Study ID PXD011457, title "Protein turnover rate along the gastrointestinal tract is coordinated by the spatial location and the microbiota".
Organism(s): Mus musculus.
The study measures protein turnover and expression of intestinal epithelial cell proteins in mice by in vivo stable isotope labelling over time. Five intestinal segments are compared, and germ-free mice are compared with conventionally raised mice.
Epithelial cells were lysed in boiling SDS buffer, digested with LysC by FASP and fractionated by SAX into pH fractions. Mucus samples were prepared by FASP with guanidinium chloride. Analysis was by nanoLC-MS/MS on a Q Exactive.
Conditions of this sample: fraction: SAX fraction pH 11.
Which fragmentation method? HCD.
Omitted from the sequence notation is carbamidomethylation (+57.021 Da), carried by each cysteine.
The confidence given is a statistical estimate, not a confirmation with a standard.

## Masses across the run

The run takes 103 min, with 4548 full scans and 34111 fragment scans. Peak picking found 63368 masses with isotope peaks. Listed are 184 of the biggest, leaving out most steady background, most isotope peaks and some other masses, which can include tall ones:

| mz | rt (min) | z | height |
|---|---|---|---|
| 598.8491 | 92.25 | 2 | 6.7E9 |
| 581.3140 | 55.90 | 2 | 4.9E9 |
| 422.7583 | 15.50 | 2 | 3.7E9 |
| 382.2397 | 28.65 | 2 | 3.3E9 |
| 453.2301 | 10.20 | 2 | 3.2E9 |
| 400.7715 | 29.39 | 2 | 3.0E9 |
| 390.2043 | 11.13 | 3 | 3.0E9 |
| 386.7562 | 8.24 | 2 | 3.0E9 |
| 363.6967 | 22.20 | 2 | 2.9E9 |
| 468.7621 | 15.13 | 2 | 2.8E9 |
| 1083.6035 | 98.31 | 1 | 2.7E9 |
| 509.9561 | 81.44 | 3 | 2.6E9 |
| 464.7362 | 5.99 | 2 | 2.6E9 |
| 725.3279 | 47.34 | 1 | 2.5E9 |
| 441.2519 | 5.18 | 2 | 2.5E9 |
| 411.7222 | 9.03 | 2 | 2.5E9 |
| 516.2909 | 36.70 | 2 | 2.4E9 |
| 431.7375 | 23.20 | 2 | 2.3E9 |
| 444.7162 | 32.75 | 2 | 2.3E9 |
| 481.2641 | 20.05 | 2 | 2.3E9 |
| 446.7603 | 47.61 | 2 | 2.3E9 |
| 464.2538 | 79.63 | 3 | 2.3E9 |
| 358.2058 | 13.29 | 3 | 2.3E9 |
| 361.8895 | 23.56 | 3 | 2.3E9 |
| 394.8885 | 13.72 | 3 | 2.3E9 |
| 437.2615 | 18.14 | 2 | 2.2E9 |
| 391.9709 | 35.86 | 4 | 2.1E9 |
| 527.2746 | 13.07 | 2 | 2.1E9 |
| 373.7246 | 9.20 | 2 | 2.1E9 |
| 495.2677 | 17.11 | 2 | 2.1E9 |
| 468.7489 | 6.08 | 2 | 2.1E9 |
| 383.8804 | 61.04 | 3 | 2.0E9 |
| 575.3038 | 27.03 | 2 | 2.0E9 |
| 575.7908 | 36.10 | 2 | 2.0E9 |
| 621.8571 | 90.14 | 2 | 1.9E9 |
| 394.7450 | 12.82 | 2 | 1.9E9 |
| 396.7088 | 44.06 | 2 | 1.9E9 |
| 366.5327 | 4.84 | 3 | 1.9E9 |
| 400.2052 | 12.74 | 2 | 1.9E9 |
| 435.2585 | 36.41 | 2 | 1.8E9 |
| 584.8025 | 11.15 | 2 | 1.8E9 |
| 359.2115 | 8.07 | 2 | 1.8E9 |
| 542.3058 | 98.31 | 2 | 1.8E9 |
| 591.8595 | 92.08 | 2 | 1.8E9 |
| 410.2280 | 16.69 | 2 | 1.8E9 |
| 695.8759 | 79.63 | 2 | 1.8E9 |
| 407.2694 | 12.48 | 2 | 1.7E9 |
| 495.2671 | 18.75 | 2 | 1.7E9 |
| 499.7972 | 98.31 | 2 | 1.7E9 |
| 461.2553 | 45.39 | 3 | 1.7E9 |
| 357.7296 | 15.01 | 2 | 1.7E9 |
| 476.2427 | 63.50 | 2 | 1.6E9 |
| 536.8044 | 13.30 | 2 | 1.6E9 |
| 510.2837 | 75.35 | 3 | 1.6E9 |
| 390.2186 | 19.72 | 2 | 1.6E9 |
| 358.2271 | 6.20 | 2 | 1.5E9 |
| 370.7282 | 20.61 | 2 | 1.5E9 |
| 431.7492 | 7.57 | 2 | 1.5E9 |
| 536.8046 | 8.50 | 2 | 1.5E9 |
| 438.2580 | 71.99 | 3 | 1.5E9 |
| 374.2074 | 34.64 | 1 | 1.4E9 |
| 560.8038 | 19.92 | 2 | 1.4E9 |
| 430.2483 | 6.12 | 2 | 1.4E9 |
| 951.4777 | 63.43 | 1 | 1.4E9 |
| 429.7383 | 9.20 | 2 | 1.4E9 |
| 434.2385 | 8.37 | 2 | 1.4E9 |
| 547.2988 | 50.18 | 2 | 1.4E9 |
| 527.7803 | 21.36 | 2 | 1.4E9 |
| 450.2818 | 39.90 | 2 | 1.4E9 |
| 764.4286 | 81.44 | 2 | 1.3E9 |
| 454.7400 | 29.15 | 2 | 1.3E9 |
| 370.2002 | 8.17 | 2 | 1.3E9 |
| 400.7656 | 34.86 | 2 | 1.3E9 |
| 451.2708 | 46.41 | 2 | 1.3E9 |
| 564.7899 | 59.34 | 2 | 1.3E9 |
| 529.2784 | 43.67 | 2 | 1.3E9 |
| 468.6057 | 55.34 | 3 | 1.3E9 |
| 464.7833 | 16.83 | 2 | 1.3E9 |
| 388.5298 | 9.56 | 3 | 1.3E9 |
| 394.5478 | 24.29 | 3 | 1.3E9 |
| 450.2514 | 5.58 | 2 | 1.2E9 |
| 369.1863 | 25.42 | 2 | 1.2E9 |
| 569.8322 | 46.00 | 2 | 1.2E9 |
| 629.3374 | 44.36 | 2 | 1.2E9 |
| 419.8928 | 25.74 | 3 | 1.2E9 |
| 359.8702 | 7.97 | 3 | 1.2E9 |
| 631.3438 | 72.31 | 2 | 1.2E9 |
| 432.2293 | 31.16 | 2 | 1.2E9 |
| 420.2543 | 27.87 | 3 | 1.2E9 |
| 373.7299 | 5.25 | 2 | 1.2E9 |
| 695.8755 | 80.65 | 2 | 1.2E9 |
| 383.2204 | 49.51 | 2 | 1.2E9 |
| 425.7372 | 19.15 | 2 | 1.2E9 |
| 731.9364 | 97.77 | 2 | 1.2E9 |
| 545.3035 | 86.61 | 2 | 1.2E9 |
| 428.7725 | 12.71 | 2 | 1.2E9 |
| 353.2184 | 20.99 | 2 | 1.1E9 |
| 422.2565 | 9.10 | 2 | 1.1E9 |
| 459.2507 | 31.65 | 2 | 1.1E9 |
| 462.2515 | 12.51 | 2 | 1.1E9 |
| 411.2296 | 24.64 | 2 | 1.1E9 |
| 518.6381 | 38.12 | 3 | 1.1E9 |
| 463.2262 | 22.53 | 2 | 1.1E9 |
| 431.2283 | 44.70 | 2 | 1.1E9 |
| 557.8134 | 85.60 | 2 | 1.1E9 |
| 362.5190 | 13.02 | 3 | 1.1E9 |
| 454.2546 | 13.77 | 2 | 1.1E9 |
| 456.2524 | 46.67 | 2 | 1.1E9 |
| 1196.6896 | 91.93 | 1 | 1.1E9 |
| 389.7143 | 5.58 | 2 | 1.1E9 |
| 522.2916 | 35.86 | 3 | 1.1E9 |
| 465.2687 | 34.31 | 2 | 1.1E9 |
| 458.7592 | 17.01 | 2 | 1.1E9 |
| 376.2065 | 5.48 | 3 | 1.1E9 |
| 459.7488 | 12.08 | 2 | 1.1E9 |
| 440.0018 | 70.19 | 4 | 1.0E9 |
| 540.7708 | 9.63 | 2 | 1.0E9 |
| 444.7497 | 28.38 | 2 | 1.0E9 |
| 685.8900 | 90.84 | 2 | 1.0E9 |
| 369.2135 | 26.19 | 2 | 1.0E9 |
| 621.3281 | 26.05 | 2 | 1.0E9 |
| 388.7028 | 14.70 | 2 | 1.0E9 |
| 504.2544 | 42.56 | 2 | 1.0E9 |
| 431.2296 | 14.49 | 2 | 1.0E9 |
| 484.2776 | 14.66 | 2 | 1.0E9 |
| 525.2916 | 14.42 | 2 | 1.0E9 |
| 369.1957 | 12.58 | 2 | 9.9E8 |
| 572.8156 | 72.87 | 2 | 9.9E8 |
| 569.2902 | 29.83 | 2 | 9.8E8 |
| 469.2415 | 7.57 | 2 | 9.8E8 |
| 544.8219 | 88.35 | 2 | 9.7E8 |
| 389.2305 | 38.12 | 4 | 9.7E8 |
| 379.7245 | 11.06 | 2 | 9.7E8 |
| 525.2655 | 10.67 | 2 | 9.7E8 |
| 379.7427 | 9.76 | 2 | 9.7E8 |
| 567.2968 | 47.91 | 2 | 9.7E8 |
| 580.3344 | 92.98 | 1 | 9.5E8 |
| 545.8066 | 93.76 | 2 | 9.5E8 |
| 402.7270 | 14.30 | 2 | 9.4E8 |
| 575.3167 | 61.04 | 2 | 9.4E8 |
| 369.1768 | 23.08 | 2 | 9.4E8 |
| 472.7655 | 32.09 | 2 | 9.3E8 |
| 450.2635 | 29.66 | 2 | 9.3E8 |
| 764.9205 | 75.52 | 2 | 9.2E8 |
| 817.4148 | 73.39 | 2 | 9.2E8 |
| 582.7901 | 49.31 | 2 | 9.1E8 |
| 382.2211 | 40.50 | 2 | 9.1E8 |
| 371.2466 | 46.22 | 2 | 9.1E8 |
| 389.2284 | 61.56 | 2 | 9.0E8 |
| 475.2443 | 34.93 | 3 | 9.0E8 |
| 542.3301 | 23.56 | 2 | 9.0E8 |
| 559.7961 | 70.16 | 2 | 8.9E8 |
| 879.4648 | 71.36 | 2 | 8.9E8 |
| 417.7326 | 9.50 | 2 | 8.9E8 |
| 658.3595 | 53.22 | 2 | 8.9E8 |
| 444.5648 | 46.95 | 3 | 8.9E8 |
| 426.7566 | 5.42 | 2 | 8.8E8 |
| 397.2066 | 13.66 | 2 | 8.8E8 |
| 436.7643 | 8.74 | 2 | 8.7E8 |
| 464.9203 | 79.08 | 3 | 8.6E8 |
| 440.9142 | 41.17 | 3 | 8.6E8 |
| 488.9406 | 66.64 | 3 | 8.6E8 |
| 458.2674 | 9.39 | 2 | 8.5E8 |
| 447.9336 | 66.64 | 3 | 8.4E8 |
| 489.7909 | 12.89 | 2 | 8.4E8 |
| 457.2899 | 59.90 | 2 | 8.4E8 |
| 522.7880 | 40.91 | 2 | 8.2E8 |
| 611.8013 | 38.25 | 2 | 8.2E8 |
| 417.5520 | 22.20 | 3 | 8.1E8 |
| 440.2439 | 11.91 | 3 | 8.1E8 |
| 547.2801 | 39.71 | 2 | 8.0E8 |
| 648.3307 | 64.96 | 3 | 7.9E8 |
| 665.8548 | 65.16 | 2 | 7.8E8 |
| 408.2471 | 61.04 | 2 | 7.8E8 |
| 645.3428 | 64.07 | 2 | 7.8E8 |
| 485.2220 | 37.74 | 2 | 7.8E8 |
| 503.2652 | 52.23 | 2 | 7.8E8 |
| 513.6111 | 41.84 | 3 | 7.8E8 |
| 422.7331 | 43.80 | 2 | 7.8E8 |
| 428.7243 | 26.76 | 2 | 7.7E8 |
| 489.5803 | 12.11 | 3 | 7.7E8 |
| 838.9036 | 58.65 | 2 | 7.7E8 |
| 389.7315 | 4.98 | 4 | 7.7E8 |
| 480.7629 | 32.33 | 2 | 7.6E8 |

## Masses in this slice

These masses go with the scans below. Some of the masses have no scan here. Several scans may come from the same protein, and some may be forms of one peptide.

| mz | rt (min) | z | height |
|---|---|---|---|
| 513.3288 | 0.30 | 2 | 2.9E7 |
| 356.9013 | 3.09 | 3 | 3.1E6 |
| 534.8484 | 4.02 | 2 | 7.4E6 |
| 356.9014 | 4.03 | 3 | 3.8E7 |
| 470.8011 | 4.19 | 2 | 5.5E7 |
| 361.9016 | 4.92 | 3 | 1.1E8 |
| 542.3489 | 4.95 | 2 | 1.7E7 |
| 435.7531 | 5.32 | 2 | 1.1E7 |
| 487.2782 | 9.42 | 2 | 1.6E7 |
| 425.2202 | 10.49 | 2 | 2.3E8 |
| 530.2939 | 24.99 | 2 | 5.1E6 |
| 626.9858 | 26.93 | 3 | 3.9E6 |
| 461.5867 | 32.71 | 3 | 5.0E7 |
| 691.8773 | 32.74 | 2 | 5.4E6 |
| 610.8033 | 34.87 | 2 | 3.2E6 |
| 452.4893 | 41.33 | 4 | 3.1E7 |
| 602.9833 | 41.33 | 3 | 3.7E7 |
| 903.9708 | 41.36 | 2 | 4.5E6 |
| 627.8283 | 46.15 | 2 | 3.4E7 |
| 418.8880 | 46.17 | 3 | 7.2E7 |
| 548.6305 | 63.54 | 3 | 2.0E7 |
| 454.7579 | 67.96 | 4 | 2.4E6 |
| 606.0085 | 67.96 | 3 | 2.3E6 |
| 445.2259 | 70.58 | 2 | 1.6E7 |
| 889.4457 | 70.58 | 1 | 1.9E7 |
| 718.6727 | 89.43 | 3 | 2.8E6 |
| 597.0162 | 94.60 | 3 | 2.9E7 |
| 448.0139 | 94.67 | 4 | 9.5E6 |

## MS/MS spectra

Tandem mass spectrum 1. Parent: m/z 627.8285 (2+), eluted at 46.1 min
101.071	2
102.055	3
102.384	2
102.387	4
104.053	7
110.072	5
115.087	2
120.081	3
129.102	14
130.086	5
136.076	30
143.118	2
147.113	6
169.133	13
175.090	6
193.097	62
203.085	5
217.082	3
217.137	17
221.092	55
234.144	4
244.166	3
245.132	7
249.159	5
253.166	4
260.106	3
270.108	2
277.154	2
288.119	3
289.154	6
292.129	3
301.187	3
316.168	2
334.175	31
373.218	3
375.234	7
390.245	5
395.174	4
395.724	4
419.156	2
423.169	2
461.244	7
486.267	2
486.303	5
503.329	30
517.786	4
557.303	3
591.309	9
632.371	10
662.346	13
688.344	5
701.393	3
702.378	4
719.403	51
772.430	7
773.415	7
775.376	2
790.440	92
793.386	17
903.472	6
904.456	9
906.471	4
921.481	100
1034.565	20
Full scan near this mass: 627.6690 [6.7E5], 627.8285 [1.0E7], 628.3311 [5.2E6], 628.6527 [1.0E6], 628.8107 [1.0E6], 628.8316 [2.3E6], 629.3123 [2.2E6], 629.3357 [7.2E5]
Explained peaks: 102.06 [imm E]; 104.05 [imm M]; 129.10 [y1-H2O]; 130.09 [y1-NH3]; 136.08 [imm Y]; 147.11 [y1]; 175.09 [int. MA-CO]; 193.10 [a2]; 203.09 [int. MA]; 217.08 [int. SE]; 217.14 [int. IM-CO]; 221.09 [b2]; 234.14 [y2]; 245.13 [int. IM]; 249.16 [int. YI-CO]; 270.11 [int. ASE-H2O]; 277.15 [int. YI]; 288.12 [int. ASE]; 316.17 [b3-H2O]; 334.18 [b3]; 373.22 [y3-NH3]; 390.25 [y3]; 395.72 [y7++]; 419.16 [int. MASE]; 461.24 [y8++]; 486.27 [int. SELR]; 486.30 [y4-NH3]; 503.33 [y4]; 517.79 [y9++]; 632.37 [y5]; 701.39 [y6-H2O]; 702.38 [y6-NH3]; 719.40 [y6]; 772.43 [y7-H2O]; 773.42 [y7-NH3]; 790.44 [y7]; 903.47 [y8-H2O]; 904.46 [y8-NH3]; 921.48 [y8]; 1034.57 [y9]
Suggested sequence: GYIMASELRSK (prob. 99%)
Protein: Calmodulin-like protein 4 (Calml4, Q91WQ9)

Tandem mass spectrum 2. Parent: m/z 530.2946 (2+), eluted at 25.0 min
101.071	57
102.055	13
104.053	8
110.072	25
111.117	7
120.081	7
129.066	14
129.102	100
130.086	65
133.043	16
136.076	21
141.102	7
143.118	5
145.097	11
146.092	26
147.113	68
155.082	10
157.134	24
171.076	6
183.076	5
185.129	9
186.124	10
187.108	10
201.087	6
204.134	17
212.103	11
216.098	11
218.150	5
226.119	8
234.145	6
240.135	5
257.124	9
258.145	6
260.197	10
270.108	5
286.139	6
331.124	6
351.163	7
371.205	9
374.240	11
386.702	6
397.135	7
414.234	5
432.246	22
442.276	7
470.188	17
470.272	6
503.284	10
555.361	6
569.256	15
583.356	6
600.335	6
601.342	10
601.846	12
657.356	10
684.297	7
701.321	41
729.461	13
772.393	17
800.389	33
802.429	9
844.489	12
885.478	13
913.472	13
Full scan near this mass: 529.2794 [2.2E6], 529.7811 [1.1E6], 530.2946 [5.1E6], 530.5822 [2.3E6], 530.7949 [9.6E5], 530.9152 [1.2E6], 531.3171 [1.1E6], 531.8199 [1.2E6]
Explained peaks: 129.10 [y1-H2O]; 130.09 [y1-NH3]; 147.11 [y1]; 216.10 [b2]; 260.20 [y2]; 331.12 [b3]; 351.16 [b6++]; 371.21 [int. DVR]; 414.23 [y7-NH3++]; 470.27 [int. VRDV]; 684.30 [b6-NH3]; 701.32 [b6]; 729.46 [y6]; 772.39 [a7]; 800.39 [b7]; 844.49 [y7]; 885.48 [a8]; 913.47 [b8]
Suggested sequence: TNDVRDVIK (prob. 99%)
Protein: ATPase WRNIP1 (Wrnip1, Q91XU0)

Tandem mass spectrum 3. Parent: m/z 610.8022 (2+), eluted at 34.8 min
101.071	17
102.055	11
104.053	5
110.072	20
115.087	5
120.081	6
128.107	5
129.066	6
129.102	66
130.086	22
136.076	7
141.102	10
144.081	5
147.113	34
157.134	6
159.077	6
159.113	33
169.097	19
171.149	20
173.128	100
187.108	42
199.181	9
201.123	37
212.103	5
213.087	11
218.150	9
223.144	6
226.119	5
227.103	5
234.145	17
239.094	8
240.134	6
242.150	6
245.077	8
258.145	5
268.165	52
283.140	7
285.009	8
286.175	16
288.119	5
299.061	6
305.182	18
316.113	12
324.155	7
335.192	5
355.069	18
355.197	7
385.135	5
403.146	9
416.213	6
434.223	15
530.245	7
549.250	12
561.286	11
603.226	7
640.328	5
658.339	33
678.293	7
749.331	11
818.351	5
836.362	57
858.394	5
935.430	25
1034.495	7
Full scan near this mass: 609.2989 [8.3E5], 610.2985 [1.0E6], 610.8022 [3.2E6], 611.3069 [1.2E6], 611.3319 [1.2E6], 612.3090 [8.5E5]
Explained peaks: 102.06 [imm E]; 129.10 [y1-H2O]; 130.09 [y1-NH3]; 147.11 [y1]; 159.08 [int. SA]; 159.11 [a2]; 169.10 [b2-H2O]; 187.11 [b2]; 234.15 [y2]; 240.13 [int. VSA-H2O]; 245.08 [int. ED]; 258.15 [int. VSA]; 268.17 [b3-H2O]; 286.18 [b3]; 288.12 [int. SAE]; 305.18 [y3]; 316.11 [int. AED]; 403.15 [int. SAED]; 416.21 [y4-H2O]; 434.22 [y4]; 549.25 [y5]; 678.29 [y6]; 749.33 [y7]; 818.35 [y8-H2O]; 836.36 [y8]; 935.43 [y9]; 1034.50 [y10]
Suggested sequence: VSVVSAEDEASK (prob. 99%)
Protein: Apolipoprotein L 7a (Apol7a, B2RT54)

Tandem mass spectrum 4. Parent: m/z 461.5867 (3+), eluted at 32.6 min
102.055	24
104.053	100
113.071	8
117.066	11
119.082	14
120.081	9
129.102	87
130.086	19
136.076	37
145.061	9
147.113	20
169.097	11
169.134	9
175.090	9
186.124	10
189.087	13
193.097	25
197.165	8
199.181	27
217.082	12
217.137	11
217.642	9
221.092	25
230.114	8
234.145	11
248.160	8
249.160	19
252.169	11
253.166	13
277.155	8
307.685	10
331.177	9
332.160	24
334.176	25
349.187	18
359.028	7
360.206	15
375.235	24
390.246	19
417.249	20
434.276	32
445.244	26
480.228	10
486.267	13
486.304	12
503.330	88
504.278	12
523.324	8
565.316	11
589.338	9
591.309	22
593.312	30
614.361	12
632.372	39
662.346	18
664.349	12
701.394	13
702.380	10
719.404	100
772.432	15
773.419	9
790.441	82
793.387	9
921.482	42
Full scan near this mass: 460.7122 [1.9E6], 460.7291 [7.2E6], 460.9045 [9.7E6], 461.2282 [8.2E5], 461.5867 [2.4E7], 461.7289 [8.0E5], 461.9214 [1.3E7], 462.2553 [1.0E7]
Against scan 1, the neutral mass is about 128.10 Da heavier. The peaks in common include that scan's y1, y2, y3, y4, y5, y6, y7 and y8. Shifted by that mass: that scan's b2 to 349.19 (b3 here).
Explained peaks: 102.06 [imm E]; 104.05 [imm M]; 129.10 [y1-H2O]; 130.09 [y1-NH3]; 136.08 [imm Y]; 147.11 [y1]; 169.10 [b2-NH3]; 186.12 [b2]; 189.09 [int. SE-CO]; 193.10 [int. GY-CO]; 217.08 [int. SE]; 221.09 [int. GY]; 234.15 [y2]; 249.16 [int. YI-CO]; 252.17 [y4++]; 277.16 [int. YI]; 307.69 [y5-H2O++]; 331.18 [b3-H2O]; 332.16 [b3-NH3]; 334.18 [int. GYI]; 349.19 [b3]; 360.21 [y6++]; 390.25 [y3]; 445.24 [b4-NH3]; 486.27 [int. SELR]; 486.30 [y4-NH3]; 503.33 [y4]; 565.32 [a5]; 593.31 [b5]; 614.36 [y5-H2O]; 632.37 [y5]; 664.35 [b6]; 701.39 [y6-H2O]; 702.38 [y6-NH3]; 719.40 [y6]; 772.43 [y7-H2O]; 773.42 [y7-NH3]; 790.44 [y7]; 921.48 [y8]
Suggested sequence: KGYIMASELRSK (prob. 99%)
Protein: Calmodulin-like protein 4 (Calml4, Q91WQ9)

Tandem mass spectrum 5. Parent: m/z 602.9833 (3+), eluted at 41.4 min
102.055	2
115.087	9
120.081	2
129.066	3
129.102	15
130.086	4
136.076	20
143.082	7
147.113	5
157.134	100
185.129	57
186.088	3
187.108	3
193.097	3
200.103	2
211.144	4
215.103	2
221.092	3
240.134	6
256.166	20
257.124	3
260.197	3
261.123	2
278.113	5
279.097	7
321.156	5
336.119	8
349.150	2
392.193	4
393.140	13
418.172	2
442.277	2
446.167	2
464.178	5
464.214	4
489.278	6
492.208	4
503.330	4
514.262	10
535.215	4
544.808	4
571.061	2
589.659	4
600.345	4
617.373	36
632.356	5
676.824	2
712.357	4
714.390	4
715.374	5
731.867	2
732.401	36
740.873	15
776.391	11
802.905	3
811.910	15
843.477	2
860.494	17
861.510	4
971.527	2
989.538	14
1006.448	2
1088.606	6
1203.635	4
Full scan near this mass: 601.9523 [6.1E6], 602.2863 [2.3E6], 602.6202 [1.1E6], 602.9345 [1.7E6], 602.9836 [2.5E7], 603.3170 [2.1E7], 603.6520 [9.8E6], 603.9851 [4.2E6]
Explained peaks: 102.06 [imm E]; 115.09 [int. AA-CO]; 129.07 [int. AG]; 129.10 [y1-H2O]; 130.09 [y1-NH3]; 136.08 [imm Y]; 143.08 [int. AA]; 147.11 [y1]; 157.13 [a2]; 185.13 [b2]; 186.09 [int. AGG]; 187.11 [int. DV-CO]; 193.10 [int. GY-CO]; 200.10 [int. AAG]; 215.10 [int. DV]; 221.09 [int. GY]; 256.17 [b3]; 257.12 [int. AAGG]; 260.20 [y2]; 278.11 [int. GGY]; 279.10 [int. YD]; 336.12 [int. GYD]; 349.15 [int. AGGY]; 393.14 [int. GGYD]; 503.33 [y4]; 544.81 [y9++]; 600.35 [y5-NH3]; 617.37 [y5]; 712.36 [y12++]; 714.39 [y6-H2O]; 715.37 [y6-NH3]; 731.87 [y13-H2O++]; 732.40 [y6]; 740.87 [y13++]; 776.39 [y14++]; 802.91 [y15-H2O++]; 811.91 [y15++]; 860.49 [y7]; 971.53 [y8-H2O]; 989.54 [y8]; 1088.61 [y9]; 1203.64 [y10]
Suggested sequence: ALAAGGYDVEKN[Deamidated]NSRIK (prob. 95%); ALAAGGYDVEKNN[Deamidated]SRIK (prob. 5%)
Protein: Histone H1.5 (H1-5, P43276)

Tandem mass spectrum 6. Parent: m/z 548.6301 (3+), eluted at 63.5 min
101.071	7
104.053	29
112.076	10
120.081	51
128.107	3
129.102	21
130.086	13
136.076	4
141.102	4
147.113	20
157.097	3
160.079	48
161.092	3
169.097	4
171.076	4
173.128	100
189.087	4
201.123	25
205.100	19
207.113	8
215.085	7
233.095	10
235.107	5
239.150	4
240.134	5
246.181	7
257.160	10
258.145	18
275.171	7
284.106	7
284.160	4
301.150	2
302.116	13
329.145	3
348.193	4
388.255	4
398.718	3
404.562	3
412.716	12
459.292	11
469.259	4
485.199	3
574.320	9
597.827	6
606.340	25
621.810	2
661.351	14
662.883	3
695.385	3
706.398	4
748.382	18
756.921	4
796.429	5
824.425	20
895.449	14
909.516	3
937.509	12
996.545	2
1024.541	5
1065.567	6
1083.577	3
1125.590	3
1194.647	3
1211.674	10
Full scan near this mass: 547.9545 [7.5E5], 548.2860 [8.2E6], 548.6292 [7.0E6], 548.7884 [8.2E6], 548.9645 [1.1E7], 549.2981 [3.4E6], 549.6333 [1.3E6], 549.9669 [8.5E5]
Explained peaks: 101.07 [imm Q]; 104.05 [imm M]; 129.10 [y1-H2O]; 130.09 [y1-NH3]; 147.11 [y1]; 205.10 [a2]; 215.09 [b2-H2O]; 233.10 [b2]; 257.16 [y2-H2O]; 258.15 [y2-NH3]; 275.17 [y2]; 302.12 [b3-H2O]; 388.26 [y3]; 597.83 [y10-NH3++]; 606.34 [y10++]; 662.88 [y11++]; 695.39 [int. PAERIQ]; 706.40 [y12++]; 756.92 [y13++]; 1194.65 [y10-NH3]; 1211.67 [y10]
Suggested sequence: MTSLPAERIQEIQK (prob. 99%)
Protein: Glycylpeptide N-tetradecanoyltransferase 1 (Nmt1, O70310)

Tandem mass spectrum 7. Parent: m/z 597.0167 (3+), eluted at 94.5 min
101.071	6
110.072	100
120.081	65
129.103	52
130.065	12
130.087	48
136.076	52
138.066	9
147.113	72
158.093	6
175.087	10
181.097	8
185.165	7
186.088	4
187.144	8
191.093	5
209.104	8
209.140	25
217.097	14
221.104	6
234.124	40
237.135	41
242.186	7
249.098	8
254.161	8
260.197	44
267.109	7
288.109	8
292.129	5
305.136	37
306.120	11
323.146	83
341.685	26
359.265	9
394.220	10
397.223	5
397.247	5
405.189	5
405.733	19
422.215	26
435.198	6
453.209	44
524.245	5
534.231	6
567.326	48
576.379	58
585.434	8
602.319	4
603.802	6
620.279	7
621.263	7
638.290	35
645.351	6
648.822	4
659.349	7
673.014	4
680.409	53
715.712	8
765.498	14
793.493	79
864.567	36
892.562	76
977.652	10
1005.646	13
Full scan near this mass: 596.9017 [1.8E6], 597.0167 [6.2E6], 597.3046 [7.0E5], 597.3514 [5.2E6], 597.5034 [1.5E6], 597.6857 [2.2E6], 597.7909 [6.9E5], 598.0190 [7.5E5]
Explained peaks: 110.07 [imm H]; 129.10 [y1-H2O]; 130.09 [y1-NH3]; 147.11 [y1]; 158.09 [a2]; 186.09 [b2]; 242.19 [y2-H2O]; 260.20 [y2]; 305.14 [b3-H2O]; 306.12 [b3-NH3]; 323.15 [b3]; 359.27 [y3]; 394.22 [a4]; 405.19 [b4-NH3]; 422.22 [b4]; 453.21 [int. HVTD]; 567.33 [int. PRVVD]; 576.38 [y10++]; 585.43 [y5]; 620.28 [b6-H2O]; 621.26 [b6-NH3]; 638.29 [b6]; 659.35 [b12++]; 680.41 [int. PRVVDL]
Suggested sequence: NAHVTDPRVVDLLVIK (prob. 99%)
Protein: NADH dehydrogenase [ubiquinone] 1 alpha subcomplex subunit 6 (Ndufa6, Q9CQZ5)

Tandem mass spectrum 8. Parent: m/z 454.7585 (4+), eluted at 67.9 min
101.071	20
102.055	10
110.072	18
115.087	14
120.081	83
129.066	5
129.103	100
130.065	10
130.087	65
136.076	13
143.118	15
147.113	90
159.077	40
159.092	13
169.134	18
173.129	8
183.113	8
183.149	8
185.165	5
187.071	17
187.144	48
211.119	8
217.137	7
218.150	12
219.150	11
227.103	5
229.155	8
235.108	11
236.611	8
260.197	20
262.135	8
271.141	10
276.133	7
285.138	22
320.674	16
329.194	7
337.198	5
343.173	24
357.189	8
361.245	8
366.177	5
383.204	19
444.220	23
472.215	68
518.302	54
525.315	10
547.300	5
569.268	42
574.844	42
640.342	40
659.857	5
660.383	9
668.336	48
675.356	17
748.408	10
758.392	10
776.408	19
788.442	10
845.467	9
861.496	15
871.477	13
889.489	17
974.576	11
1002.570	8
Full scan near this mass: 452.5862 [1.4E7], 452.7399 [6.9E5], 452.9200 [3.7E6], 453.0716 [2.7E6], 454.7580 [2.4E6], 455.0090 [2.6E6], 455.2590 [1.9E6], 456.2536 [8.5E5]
Explained peaks: 101.07 [imm Q]; 102.06 [imm E]; 129.07 [int. GA]; 129.10 [y1-H2O]; 130.09 [y1-NH3]; 136.08 [imm Y]; 147.11 [y1]; 159.08 [a2]; 187.07 [b2]; 227.10 [int. EP]; 236.61 [b4++]; 260.20 [y2]; 276.13 [b5-H2O++]; 285.14 [b5++]; 343.17 [b3]; 357.19 [int. ARE]; 361.25 [y3]; 383.20 [int. REP]; 444.22 [a4]; 472.22 [b4]; 518.30 [y9++]; 547.30 [int. RYVQ]; 569.27 [b5]; 574.84 [y10++]; 640.34 [a6]; 668.34 [b6]
Suggested sequence: DAREPVIGARYVQTLK (prob. 99%)
Protein: Chitinase domain-containing protein 1 (Chid1, Q922Q9)

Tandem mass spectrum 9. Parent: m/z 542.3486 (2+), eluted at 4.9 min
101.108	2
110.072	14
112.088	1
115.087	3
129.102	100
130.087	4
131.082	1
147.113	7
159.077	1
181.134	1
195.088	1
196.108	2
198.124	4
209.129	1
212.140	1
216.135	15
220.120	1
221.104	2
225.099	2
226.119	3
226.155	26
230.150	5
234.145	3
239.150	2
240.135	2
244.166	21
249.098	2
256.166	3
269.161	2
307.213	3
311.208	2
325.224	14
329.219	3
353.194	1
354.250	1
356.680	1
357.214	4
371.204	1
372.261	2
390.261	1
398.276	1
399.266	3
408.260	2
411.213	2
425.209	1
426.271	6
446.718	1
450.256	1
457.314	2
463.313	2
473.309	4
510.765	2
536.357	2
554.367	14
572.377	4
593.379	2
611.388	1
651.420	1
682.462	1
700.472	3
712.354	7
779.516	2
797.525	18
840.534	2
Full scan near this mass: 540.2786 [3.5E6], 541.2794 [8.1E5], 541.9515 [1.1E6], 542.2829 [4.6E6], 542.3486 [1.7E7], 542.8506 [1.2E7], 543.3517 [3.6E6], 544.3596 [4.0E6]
Explained peaks: 101.11 [imm K]; 129.10 [y1-H2O]; 130.09 [y1-NH3]; 131.08 [a2]; 147.11 [y1]; 159.08 [b2]; 226.16 [y2-H2O]; 244.17 [y2]; 269.16 [b3-H2O]; 311.21 [int. KVT-H2O]; 325.22 [int. PKV]; 329.22 [int. KVT]; 354.25 [y3-H2O]; 372.26 [y3]; 390.26 [y7-H2O++]; 399.27 [y7++]; 426.27 [int. PKVT]; 457.31 [int. KVTK]; 463.31 [y8++]; 473.31 [y4]; 554.37 [y5-H2O]; 572.38 [y5]; 593.38 [b6-H2O]; 611.39 [b6]; 651.42 [int. PKVTKP]; 682.46 [y6-H2O]; 700.47 [y6]; 779.52 [y7-H2O]; 797.53 [y7]; 840.53 [b8]
Suggested sequence: ASKPKVTKPK (prob. 99%)
Protein: Histone H1.5 (H1-5, P43276)

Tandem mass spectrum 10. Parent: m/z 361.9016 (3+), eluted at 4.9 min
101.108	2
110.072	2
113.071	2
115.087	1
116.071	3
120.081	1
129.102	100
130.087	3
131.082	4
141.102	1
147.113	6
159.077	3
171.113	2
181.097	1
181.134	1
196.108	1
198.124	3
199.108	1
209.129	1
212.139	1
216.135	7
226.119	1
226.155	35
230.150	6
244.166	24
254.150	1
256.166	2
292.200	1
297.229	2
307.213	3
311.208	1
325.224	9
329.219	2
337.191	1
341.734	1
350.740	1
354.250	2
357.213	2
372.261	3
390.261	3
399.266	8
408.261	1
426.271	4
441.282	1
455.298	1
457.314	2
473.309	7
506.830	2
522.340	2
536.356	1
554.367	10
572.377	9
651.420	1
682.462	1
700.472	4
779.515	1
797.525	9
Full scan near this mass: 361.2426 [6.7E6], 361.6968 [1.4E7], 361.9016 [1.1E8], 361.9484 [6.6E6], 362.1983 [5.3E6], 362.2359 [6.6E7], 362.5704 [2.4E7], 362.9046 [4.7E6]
The same neutral mass as scan 9, at another charge and at about the same time. Shared peaks include scan 9's y1, y2, y3, y4, y5, y6, y7 and y7++.
Explained peaks: 101.11 [imm K]; 129.10 [y1-H2O]; 130.09 [y1-NH3]; 131.08 [a2]; 147.11 [y1]; 159.08 [b2]; 226.16 [y2-H2O]; 244.17 [y2]; 311.21 [int. KVT-H2O]; 325.22 [int. PKV]; 329.22 [int. KVT]; 341.73 [y6-H2O++]; 350.74 [y6++]; 354.25 [y3-H2O]; 372.26 [y3]; 390.26 [y7-H2O++]; 399.27 [y7++]; 426.27 [int. PKVT]; 441.28 [int. SKPK]; 455.30 [y4-H2O]; 457.31 [int. KVTK]; 473.31 [y4]; 506.83 [y9++]; 554.37 [y5-H2O]; 572.38 [y5]; 651.42 [int. PKVTKP]; 682.46 [y6-H2O]; 700.47 [y6]; 779.52 [y7-H2O]; 797.53 [y7]
Suggested sequence: ASKPKVTKPK (prob. 99%)
Protein: Histone H1.5 (H1-5, P43276)

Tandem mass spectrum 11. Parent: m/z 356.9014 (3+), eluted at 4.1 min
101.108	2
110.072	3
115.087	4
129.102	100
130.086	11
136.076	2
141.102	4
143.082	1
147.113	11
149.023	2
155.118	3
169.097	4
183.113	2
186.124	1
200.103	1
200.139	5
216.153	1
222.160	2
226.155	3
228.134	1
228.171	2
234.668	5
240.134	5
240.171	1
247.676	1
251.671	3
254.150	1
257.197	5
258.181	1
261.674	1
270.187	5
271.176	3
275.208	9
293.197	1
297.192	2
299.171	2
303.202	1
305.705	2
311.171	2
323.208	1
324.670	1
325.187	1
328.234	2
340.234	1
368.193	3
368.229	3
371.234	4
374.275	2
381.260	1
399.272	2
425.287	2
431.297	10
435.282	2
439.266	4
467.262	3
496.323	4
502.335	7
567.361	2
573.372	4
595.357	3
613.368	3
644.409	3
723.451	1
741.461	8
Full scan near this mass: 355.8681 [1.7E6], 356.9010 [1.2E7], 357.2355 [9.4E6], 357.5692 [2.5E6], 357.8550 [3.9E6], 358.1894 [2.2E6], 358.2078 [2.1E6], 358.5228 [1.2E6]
Explained peaks: 101.11 [imm K]; 129.10 [y1-H2O]; 130.09 [y1-NH3]; 147.11 [y1]; 183.11 [b2-NH3]; 200.10 [int. AAG]; 200.14 [b2]; 216.15 [y4++]; 228.13 [int. AGV]; 240.13 [int. PAA]; 251.67 [y5++]; 257.20 [y2-H2O]; 258.18 [y2-NH3]; 275.21 [y2]; 297.19 [int. KPA]; 299.17 [int. AAGV]; 311.17 [int. PAAA]; 328.23 [b3]; 368.19 [int. PAAAG]; 368.23 [int. KPAA]; 371.23 [y8++]; 374.28 [y3]; 425.29 [b4]; 431.30 [y4]; 435.28 [y9++]; 467.26 [int. PAAAGV]; 496.32 [b5]; 502.34 [y5]; 567.36 [b6]; 573.37 [y6]; 644.41 [y7]; 741.46 [y8]
Suggested sequence: AKKPAAAGVKK (prob. 99%)
Protein: Histone H1.5 (H1-5, P43276)

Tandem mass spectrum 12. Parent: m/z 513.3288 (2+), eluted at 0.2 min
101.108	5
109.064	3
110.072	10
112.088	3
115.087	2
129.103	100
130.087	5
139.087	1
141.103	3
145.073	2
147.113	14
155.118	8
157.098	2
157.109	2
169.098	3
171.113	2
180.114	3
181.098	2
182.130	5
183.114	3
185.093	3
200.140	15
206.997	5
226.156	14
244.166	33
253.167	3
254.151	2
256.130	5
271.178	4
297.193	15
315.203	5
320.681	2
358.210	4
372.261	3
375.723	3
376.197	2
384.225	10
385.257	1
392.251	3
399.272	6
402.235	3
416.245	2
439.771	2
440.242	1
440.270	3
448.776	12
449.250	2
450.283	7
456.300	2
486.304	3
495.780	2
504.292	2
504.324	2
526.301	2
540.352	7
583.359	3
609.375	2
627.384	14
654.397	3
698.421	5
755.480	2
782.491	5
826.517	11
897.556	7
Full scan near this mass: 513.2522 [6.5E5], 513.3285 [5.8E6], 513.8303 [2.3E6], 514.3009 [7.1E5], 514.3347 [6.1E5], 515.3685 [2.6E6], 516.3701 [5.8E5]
Explained peaks: 101.11 [a1]; 129.10 [y1-H2O]; 130.09 [y1-NH3]; 147.11 [y1]; 182.13 [b2-H2O]; 183.11 [b2-NH3]; 200.14 [b2]; 226.16 [y2-H2O]; 244.17 [y2]; 253.17 [b3-H2O]; 254.15 [b3-NH3]; 256.13 [int. SPA]; 271.18 [b3]; 297.19 [int. PAK]; 358.21 [int. AAKS]; 372.26 [y3]; 384.23 [int. AKSP]; 399.27 [b4]; 486.30 [b5]; 504.32 [precursor-H2O++]; 540.35 [y5]; 583.36 [b6]; 609.38 [y6-H2O]; 627.38 [y6]; 654.40 [b7]; 755.48 [y7]; 782.49 [b8]; 826.52 [y8]; 897.56 [y9]
Suggested sequence: KAAKSPAKPK (prob. 99%)
Protein: Histone H1.5 (H1-5, P43276)

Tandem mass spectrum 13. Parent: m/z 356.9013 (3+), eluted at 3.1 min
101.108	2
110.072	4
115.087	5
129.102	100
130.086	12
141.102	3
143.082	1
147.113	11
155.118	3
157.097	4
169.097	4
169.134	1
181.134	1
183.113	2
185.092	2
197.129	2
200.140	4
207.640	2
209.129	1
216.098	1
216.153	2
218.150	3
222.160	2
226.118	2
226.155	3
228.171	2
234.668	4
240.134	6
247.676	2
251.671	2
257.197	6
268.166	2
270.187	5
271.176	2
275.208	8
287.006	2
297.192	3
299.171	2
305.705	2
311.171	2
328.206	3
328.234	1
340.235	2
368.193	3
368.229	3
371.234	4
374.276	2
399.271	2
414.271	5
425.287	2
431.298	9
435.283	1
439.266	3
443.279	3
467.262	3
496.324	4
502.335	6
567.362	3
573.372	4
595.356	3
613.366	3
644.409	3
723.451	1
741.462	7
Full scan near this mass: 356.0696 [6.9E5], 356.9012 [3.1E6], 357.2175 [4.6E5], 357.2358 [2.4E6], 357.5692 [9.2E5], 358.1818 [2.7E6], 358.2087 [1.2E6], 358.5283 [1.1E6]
Same precursor as scan 11. Shared peaks include scan 11's y4++, y5, y5++, y6, y7, y8, y8++ and y9++.
Explained peaks: 101.11 [imm K]; 129.10 [y1-H2O]; 130.09 [y1-NH3]; 147.11 [y1]; 183.11 [b2-NH3]; 200.14 [b2]; 207.64 [y4-NH3++]; 216.15 [y4++]; 240.13 [int. PAA]; 251.67 [y5++]; 257.20 [y2-H2O]; 275.21 [y2]; 297.19 [int. KPA]; 299.17 [int. AAGV]; 311.17 [int. PAAA]; 328.23 [b3]; 368.19 [int. PAAAG]; 368.23 [int. KPAA]; 371.23 [y8++]; 374.28 [y3]; 414.27 [y4-NH3]; 425.29 [b4]; 431.30 [y4]; 435.28 [y9++]; 467.26 [int. PAAAGV]; 496.32 [b5]; 502.34 [y5]; 567.36 [b6]; 573.37 [y6]; 644.41 [y7]; 741.46 [y8]
Suggested sequence: AKKPAAAGVKK (prob. 99%)
Protein: Histone H1.5 (H1-5, P43276)

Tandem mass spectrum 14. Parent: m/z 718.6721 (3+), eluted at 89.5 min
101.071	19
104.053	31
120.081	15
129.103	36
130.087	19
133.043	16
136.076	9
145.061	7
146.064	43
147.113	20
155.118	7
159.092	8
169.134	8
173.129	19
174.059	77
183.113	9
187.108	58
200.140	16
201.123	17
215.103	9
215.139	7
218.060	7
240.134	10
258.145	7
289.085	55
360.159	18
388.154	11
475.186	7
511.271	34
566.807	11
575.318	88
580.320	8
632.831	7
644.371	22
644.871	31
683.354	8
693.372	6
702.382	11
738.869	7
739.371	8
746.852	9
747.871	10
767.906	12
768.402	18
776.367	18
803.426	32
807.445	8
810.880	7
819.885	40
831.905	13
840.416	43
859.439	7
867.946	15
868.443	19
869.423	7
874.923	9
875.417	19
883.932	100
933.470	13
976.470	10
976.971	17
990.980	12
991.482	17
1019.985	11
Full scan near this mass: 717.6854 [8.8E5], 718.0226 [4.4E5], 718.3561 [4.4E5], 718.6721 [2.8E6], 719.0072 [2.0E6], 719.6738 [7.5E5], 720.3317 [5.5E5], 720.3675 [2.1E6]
Explained peaks: 101.07 [imm Q]; 104.05 [imm M]; 120.08 [imm F]; 129.10 [y1-H2O]; 130.09 [y1-NH3]; 145.06 [int. SG]; 146.06 [a1]; 147.11 [y1]; 159.09 [imm W]; 174.06 [b1]; 187.11 [int. VS]; 215.10 [int. DV]; 258.15 [y2-NH3]; 289.09 [b2]; 360.16 [a3]; 388.15 [b3]; 475.19 [b4]; 566.81 [y9-NH3++]; 575.32 [y9++]; 632.83 [y10++]; 683.35 [y11++]; 738.87 [y12-H2O++]; 739.37 [y12-H2O++ isotope]; 747.87 [y12++]; 807.45 [y7]; 831.91 [y14-NH3++]; 840.42 [y14++]; 874.92 [y15-H2O++]; 875.42 [y15-NH3++]; 883.93 [y15++]; 933.47 [y16++]; 990.98 [y17++]; 991.48 [y17++ isotope]
Suggested sequence: [Acetyl]-MDVSGQETDWRSAAFRQK (prob. 99%)
Protein: Mediator of RNA polymerase II transcription subunit 15 (Med15, Q924H2)

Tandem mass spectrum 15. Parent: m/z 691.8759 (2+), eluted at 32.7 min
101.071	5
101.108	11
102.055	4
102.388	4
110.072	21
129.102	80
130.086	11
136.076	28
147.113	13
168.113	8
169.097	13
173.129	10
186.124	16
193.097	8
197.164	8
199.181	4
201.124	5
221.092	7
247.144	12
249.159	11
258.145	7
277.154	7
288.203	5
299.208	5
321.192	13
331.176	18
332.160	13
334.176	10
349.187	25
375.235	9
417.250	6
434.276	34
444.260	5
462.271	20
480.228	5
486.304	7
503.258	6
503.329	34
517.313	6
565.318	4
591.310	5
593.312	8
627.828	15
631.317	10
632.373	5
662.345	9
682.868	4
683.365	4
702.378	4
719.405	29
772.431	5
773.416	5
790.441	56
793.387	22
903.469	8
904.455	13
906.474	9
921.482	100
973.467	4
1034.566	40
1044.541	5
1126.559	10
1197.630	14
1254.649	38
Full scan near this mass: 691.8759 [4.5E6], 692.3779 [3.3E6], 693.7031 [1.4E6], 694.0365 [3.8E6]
Same neutral mass as scan 4, in a different charge state and at about the same time. Shared peaks include that scan's b3, b5, y1, y4, y5, y6, y7 and y8.
Explained peaks: 101.11 [a1]; 102.06 [imm E]; 129.10 [y1-H2O]; 130.09 [y1-NH3]; 136.08 [imm Y]; 147.11 [y1]; 168.11 [b2-H2O]; 169.10 [b2-NH3]; 186.12 [b2]; 193.10 [int. GY-CO]; 221.09 [int. GY]; 249.16 [int. YI-CO]; 277.15 [int. YI]; 321.19 [a3]; 331.18 [b3-H2O]; 332.16 [b3-NH3]; 334.18 [int. GYI]; 349.19 [b3]; 434.28 [a4]; 444.26 [b4-H2O]; 462.27 [b4]; 486.30 [y4-NH3]; 503.33 [y4]; 565.32 [a5]; 593.31 [b5]; 627.83 [y11++]; 632.37 [y5]; 682.87 [precursor-H2O++]; 683.37 [precursor-NH3++]; 702.38 [y6-NH3]; 719.41 [y6]; 772.43 [y7-H2O]; 773.42 [y7-NH3]; 790.44 [y7]; 903.47 [y8-H2O]; 904.46 [y8-NH3]; 921.48 [y8]; 1034.57 [y9]; 1197.63 [y10]; 1254.65 [y11]
Suggested sequence: KGYIMASELRSK (prob. 99%)
Protein: Calmodulin-like protein 4 (Calml4, Q91WQ9)

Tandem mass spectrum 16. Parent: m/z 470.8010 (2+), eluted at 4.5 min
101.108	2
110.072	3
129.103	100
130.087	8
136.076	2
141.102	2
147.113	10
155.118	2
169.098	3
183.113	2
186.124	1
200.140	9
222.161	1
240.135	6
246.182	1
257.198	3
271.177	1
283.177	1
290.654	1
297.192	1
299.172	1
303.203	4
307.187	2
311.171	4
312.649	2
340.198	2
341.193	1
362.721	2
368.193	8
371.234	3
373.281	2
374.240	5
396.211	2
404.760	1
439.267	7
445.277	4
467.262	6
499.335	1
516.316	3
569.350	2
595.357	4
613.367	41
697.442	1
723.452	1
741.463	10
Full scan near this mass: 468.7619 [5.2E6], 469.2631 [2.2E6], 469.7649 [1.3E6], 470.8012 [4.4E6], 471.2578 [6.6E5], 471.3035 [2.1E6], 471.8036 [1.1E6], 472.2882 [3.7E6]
Relative to scan 13, the neutral mass is about 128.09 Da lighter. Shared peaks include that scan's b2 and y1. Moved by the same mass: scan 13's y3 to 246.18 (y2 here), y4 to 303.20 (y3 here), y5 to 374.24 (y4 here), y6 to 445.28 (y5 here), y7 to 516.32 (y6 here).
Explained peaks: 101.11 [imm K]; 129.10 [y1-H2O]; 130.09 [y1-NH3]; 147.11 [y1]; 183.11 [b2-NH3]; 200.14 [b2]; 240.14 [int. PAA]; 246.18 [y2]; 297.19 [int. KPA]; 299.17 [int. AAGV]; 303.20 [y3]; 307.19 [y7++]; 311.17 [int. PAAA]; 362.72 [y8-NH3++]; 368.19 [int. PAAAG]; 371.23 [y8++]; 374.24 [y4]; 445.28 [y5]; 467.26 [int. PAAAGV]; 516.32 [y6]; 613.37 [y7]; 741.46 [y8]
Suggested sequence: AKKPAAAGVK (prob. 99%)
Protein: Histone H1.5 (H1-5, P43276)

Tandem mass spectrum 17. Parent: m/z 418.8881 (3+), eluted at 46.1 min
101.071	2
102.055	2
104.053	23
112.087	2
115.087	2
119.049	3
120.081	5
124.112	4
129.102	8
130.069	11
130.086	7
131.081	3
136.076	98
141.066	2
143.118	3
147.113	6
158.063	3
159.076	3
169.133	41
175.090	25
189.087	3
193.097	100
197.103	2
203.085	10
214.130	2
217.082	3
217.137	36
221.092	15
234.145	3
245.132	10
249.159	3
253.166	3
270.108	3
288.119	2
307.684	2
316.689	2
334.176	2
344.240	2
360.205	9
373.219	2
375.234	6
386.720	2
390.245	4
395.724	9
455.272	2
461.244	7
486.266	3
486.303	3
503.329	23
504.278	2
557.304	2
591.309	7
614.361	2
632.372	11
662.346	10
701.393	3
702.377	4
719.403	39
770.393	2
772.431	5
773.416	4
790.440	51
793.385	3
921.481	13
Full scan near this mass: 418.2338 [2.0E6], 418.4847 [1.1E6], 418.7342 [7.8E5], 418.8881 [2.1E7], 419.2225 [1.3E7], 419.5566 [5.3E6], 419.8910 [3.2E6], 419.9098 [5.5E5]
The same neutral mass as scan 1, in a different charge state and at about the same time. The peaks in common include scan 1's y3, y4, y5, y6, y7, y7++, y8 and y8++.
Explained peaks: 102.06 [imm E]; 104.05 [imm M]; 112.09 [imm R-NH3]; 129.10 [y1-H2O]; 130.09 [y1-NH3]; 131.08 [int. AS-CO]; 136.08 [imm Y]; 141.07 [int. AS-H2O]; 147.11 [y1]; 159.08 [int. AS]; 175.09 [int. MA-CO]; 189.09 [int. SE-CO]; 193.10 [a2]; 203.09 [int. MA]; 217.08 [int. SE]; 217.14 [int. IM-CO]; 221.09 [b2]; 234.15 [y2]; 245.13 [int. IM]; 270.11 [int. ASE-H2O]; 288.12 [int. ASE]; 307.68 [y5-H2O++]; 316.69 [y5++]; 334.18 [b3]; 360.21 [y6++]; 373.22 [y3-NH3]; 386.72 [y7-H2O++]; 390.25 [y3]; 395.72 [y7++]; 461.24 [y8++]; 486.27 [int. SELR]; 486.30 [y4-NH3]; 503.33 [y4]; 614.36 [y5-H2O]; 632.37 [y5]; 701.39 [y6-H2O]; 702.38 [y6-NH3]; 719.40 [y6]; 772.43 [y7-H2O]; 773.42 [y7-NH3]; 790.44 [y7]; 921.48 [y8]
Suggested sequence: GYIMASELRSK (prob. 99%)
Protein: Calmodulin-like protein 4 (Calml4, Q91WQ9)

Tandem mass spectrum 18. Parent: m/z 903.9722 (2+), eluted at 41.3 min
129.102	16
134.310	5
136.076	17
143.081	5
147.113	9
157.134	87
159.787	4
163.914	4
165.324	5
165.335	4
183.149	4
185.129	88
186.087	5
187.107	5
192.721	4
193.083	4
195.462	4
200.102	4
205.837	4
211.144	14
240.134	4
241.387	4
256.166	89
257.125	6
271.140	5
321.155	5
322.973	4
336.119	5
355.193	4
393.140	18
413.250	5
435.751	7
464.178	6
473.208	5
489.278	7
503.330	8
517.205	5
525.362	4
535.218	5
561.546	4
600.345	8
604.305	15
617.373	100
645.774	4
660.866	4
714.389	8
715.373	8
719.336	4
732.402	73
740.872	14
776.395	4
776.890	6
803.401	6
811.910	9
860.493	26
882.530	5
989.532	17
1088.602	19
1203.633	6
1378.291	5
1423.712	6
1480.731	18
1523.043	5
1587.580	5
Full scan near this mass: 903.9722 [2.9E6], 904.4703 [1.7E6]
The same neutral mass as scan 5, at another charge and at about the same time. The peaks in common include scan 5's y6, y7, y8, y9, y10, y13++, y14++ and y15++.
Explained peaks: 129.10 [y1-H2O]; 136.08 [imm Y]; 143.08 [int. AA]; 147.11 [y1]; 157.13 [a2]; 185.13 [b2]; 186.09 [int. AGG]; 200.10 [int. AAG]; 256.17 [b3]; 257.13 [int. AAGG]; 336.12 [int. GYD]; 393.14 [int. GGYD]; 473.21 [int. N[Deamidated]NSR]; 503.33 [y4]; 600.35 [y5-NH3]; 604.31 [b7]; 617.37 [y5]; 714.39 [y6-H2O]; 715.37 [y6-NH3]; 719.34 [b8]; 732.40 [y6]; 740.87 [y13++]; 776.40 [y14++]; 776.89 [y14++ isotope]; 803.40 [y15-NH3++]; 811.91 [y15++]; 860.49 [y7]; 989.53 [y8]; 1088.60 [y9]; 1203.63 [y10]; 1423.71 [y12]; 1480.73 [y13]
Suggested sequence: ALAAGGYDVEKN[Deamidated]NSRIK (prob. 98%)
Protein: Histone H1.5 (H1-5, P43276)

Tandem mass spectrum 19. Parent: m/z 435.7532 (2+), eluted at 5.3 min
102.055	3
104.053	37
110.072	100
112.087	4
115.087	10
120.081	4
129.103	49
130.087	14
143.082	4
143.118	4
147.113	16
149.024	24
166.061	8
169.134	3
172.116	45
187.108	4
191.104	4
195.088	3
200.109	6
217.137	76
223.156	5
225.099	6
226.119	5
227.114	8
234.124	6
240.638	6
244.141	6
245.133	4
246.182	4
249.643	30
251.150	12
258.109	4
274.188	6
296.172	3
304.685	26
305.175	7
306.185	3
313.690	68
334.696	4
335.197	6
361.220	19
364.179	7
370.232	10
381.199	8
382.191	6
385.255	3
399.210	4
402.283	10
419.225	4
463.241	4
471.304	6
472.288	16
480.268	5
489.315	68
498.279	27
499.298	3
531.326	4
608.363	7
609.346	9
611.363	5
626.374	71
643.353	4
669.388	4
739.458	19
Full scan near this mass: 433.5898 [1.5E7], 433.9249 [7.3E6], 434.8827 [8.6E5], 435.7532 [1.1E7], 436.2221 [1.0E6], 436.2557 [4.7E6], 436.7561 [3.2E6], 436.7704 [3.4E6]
Explained peaks: 104.05 [imm M]; 110.07 [imm H]; 112.09 [imm R-NH3]; 129.10 [y1-H2O]; 130.09 [y1-NH3]; 147.11 [y1]; 217.14 [a2]; 223.16 [int. LH-CO]; 225.10 [int. HS]; 244.14 [int. SR]; 245.13 [b2]; 246.18 [y2]; 251.15 [int. LH]; 304.69 [y5-H2O++]; 305.18 [y5-NH3++]; 313.69 [y5++]; 364.18 [b3-H2O]; 370.23 [y6++]; 381.20 [int. HSR]; 382.19 [b3]; 385.26 [y3-NH3]; 402.28 [y3]; 471.30 [y4-H2O]; 472.29 [y4-NH3]; 480.27 [int. HSRV]; 489.32 [y4]; 608.36 [y5-H2O]; 609.35 [y5-NH3]; 626.37 [y5]; 739.46 [y6]
Suggested sequence: MLHSRVK (prob. 99%)
Protein: COP9 signalosome complex subunit 6 (Cops6, O88545)

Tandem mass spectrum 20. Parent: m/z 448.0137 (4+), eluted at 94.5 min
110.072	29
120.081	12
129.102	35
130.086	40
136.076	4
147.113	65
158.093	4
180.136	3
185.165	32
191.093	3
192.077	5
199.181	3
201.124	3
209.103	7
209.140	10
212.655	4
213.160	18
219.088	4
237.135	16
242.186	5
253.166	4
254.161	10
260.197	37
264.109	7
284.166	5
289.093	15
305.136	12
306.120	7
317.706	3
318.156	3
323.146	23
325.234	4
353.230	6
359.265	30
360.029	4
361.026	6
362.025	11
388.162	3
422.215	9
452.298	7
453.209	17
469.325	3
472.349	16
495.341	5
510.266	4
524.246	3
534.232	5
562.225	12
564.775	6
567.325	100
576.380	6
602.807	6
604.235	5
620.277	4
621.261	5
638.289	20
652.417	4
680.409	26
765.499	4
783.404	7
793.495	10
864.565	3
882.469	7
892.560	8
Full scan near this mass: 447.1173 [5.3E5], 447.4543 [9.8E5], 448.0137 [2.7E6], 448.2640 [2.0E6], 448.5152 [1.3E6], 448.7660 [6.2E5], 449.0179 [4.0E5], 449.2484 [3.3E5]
Same neutral mass as scan 7, in a different charge state and at about the same time. The peaks in common include that scan's b3, b4, b6, y1, y2, y3 and y10++.
Explained peaks: 110.07 [imm H]; 129.10 [y1-H2O]; 130.09 [y1-NH3]; 147.11 [y1]; 158.09 [a2]; 180.14 [y3++]; 242.19 [y2-H2O]; 260.20 [y2]; 305.14 [b3-H2O]; 306.12 [b3-NH3]; 323.15 [b3]; 353.23 [int. PRV]; 359.27 [y3]; 422.22 [b4]; 452.30 [int. PRVV]; 453.21 [int. HVTD]; 472.35 [y4]; 567.33 [int. PRVVD]; 576.38 [y10++]; 602.81 [b11++]; 620.28 [b6-H2O]; 621.26 [b6-NH3]; 638.29 [b6]; 680.41 [int. PRVVDL]
Suggested sequence: NAHVTDPRVVDLLVIK (prob. 99%)
Protein: NADH dehydrogenase [ubiquinone] 1 alpha subcomplex subunit 6 (Ndufa6, Q9CQZ5)

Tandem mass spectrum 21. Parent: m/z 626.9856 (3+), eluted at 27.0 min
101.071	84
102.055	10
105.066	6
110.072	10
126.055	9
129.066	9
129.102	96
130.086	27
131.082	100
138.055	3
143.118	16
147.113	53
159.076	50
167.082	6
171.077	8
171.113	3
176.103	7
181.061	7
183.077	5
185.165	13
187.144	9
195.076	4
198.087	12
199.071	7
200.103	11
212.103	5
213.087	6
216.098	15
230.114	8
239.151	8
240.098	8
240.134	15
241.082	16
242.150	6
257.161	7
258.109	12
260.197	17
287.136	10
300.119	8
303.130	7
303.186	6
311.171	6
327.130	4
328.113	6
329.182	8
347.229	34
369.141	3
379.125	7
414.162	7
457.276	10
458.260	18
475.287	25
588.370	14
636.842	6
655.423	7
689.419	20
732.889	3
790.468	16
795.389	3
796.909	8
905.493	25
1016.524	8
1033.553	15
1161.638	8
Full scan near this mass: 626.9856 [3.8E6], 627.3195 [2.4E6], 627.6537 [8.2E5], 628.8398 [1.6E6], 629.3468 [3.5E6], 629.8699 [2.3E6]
Explained peaks: 101.07 [imm Q]; 102.06 [imm E]; 129.10 [y1-H2O]; 130.09 [y1-NH3]; 131.08 [a2]; 147.11 [y1]; 159.08 [b2]; 198.09 [int. SQ-H2O]; 200.10 [int. AQ]; 216.10 [int. SQ]; 230.11 [int. QE-CO]; 240.10 [int. QE-H2O]; 242.15 [int. IQ]; 257.16 [int. QK]; 258.11 [int. QE]; 260.20 [y2]; 287.14 [b3]; 303.13 [int. SSQ]; 311.17 [int. IQS-H2O]; 329.18 [int. IQS]; 347.23 [y3]; 457.28 [y4-H2O]; 458.26 [y4-NH3]; 475.29 [y4]; 588.37 [y5]; 636.84 [y11-NH3++]; 689.42 [y6]; 790.47 [y7]; 796.91 [y14++]; 905.49 [y8]; 1016.52 [y9-NH3]; 1033.55 [y9]; 1161.64 [y10]
Suggested sequence: SAQESSQKQDTTIQSLK (prob. 99%)
Protein: Myomegalin (Pde4dip, Q80YT7)

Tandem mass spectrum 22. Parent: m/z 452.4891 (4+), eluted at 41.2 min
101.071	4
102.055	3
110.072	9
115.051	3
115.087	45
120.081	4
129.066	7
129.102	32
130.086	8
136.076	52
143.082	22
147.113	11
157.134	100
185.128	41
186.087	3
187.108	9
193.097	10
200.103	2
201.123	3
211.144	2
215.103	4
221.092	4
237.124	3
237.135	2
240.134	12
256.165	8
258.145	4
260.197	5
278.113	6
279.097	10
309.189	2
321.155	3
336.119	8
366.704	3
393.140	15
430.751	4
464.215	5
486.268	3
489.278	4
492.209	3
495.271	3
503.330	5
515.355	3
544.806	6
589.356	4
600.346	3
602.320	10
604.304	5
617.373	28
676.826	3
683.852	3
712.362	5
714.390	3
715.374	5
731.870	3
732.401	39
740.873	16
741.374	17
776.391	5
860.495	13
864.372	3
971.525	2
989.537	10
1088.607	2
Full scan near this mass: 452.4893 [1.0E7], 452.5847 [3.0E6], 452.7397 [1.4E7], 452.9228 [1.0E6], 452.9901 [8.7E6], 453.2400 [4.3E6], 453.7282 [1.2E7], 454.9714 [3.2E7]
The same neutral mass as scan 5, at another charge and at about the same time. Shared peaks include that scan's y6, y7, y8, y9, y9++, y12++, y13++ and y14++.
Explained peaks: 101.07 [int. AG-CO]; 102.06 [imm E]; 115.05 [int. GG]; 115.09 [int. AA-CO]; 129.07 [int. AG]; 129.10 [y1-H2O]; 130.09 [y1-NH3]; 136.08 [imm Y]; 143.08 [int. AA]; 147.11 [y1]; 157.13 [a2]; 185.13 [b2]; 186.09 [int. AGG]; 187.11 [int. DV-CO]; 193.10 [int. GY-CO]; 200.10 [int. AAG]; 215.10 [int. DV]; 221.09 [int. GY]; 240.13 [int. EK-H2O]; 256.17 [b3]; 258.15 [int. EK]; 260.20 [y2]; 278.11 [int. GGY]; 279.10 [int. YD]; 309.19 [y5++]; 336.12 [int. GYD]; 366.70 [y6++]; 393.14 [int. GGYD]; 430.75 [y7++]; 486.27 [y8-H2O++]; 495.27 [y8++]; 503.33 [y4]; 544.81 [y9++]; 600.35 [y5-NH3]; 602.32 [y10++]; 604.30 [b7]; 617.37 [y5]; 683.85 [y11++]; 712.36 [y12++]; 714.39 [y6-H2O]; 715.37 [y6-NH3]; 731.87 [y13-H2O++]; 732.40 [y6]; 740.87 [y13++]; 741.37 [y13++ isotope]; 776.39 [y14++]; 860.50 [y7]; 971.53 [y8-H2O]; 989.54 [y8]; 1088.61 [y9]
Suggested sequence: ALAAGGYDVEKN[Deamidated]NSRIK (prob. 99%)
Protein: Histone H1.5 (H1-5, P43276)

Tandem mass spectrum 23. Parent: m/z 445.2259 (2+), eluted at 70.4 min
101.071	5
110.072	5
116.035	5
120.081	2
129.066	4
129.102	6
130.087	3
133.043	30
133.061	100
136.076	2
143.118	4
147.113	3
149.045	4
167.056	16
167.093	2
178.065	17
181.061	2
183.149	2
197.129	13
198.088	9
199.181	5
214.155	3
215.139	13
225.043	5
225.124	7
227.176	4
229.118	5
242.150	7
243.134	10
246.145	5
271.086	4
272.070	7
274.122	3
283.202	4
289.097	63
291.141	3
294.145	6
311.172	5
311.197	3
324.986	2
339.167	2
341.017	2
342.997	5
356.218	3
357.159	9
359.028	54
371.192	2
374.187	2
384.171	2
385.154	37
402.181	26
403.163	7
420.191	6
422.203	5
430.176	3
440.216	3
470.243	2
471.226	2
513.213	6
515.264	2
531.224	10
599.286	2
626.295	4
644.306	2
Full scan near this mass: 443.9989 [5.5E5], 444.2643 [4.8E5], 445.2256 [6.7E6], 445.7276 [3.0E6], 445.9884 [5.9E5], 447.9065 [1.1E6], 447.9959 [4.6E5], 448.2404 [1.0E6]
Explained peaks: 101.07 [imm Q]; 116.04 [y1-NH3]; 133.04 [imm C(cam)]; 133.06 [y1]; 215.14 [a2]; 225.12 [b2-H2O]; 229.12 [y2-NH3]; 243.13 [b2]; 246.15 [y2]; 385.15 [b3-H2O]; 402.18 [int. ICQ]; 403.16 [b3]; 513.21 [b4-H2O]; 515.26 [int. ICQL]; 531.22 [b4]; 626.30 [b5-H2O]; 644.31 [b5]
Suggested sequence: EICQLLN (prob. 95%)
Protein: SEC24 homolog D, COPII coat complex component (Sec24d, Q6NXL1)

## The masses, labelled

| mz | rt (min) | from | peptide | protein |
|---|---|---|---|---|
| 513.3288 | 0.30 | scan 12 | KAAKSPAKPK | H1-5 |
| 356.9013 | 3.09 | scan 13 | AKKPAAAGVKK | H1-5 |
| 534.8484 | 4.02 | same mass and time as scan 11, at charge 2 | AKKPAAAGVKK | H1-5 |
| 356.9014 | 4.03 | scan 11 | AKKPAAAGVKK | H1-5 |
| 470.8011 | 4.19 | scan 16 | AKKPAAAGVK | H1-5 |
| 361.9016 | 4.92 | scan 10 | ASKPKVTKPK | H1-5 |
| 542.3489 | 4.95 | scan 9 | ASKPKVTKPK | H1-5 |
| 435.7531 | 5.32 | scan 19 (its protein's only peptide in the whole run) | MLHSRVK | Cops6 (rests on one peptide) |
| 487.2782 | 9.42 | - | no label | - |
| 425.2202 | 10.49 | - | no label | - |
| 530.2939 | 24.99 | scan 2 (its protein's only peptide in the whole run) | TNDVRDVIK | Wrnip1 (rests on one peptide) |
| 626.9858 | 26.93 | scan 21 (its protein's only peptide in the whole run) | SAQESSQKQDTTIQSLK | Pde4dip (rests on one peptide) |
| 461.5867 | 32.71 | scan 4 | KGYIMASELRSK | Calml4 |
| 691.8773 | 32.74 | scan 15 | KGYIMASELRSK | Calml4 |
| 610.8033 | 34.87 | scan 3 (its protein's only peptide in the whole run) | VSVVSAEDEASK | Apol7a (rests on one peptide) |
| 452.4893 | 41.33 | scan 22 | ALAAGGYDVEKN[Deamidated]NSRIK | H1-5 |
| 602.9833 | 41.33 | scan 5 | ALAAGGYDVEKN[Deamidated]NSRIK (site uncertain) | H1-5 |
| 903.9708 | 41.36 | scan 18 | ALAAGGYDVEKN[Deamidated]NSRIK | H1-5 |
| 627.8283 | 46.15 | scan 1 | GYIMASELRSK | Calml4 |
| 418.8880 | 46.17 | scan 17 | GYIMASELRSK | Calml4 |
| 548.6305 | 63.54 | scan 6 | MTSLPAERIQEIQK | Nmt1 |
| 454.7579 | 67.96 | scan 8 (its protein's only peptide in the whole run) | DAREPVIGARYVQTLK | Chid1 (rests on one peptide) |
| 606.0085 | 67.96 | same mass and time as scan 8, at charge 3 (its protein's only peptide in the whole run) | DAREPVIGARYVQTLK | Chid1 (rests on one peptide) |
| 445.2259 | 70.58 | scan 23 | EICQLLN | Sec24d |
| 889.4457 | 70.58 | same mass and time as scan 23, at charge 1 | EICQLLN | Sec24d |
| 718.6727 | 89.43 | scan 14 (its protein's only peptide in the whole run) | [Acetyl]-MDVSGQETDWRSAAFRQK | Med15 (rests on one peptide) |
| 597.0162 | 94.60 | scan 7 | NAHVTDPRVVDLLVIK | Ndufa6 |
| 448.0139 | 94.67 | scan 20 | NAHVTDPRVVDLLVIK | Ndufa6 |

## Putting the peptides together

- Scans 1, 4, 15 and 17: 2 peptides of Calmodulin-like protein 4 (Calml4, Q91WQ9). These scans cover residues 98-109 of its 153 residues.
- Scans 5, 9, 10, 11, 12, 13, 16, 18 and 22: 5 peptides of Histone H1.5 (H1-5, P43276). These scans cover residues 65-81, 156-166, 182-191 and 197-206 of its 223 residues.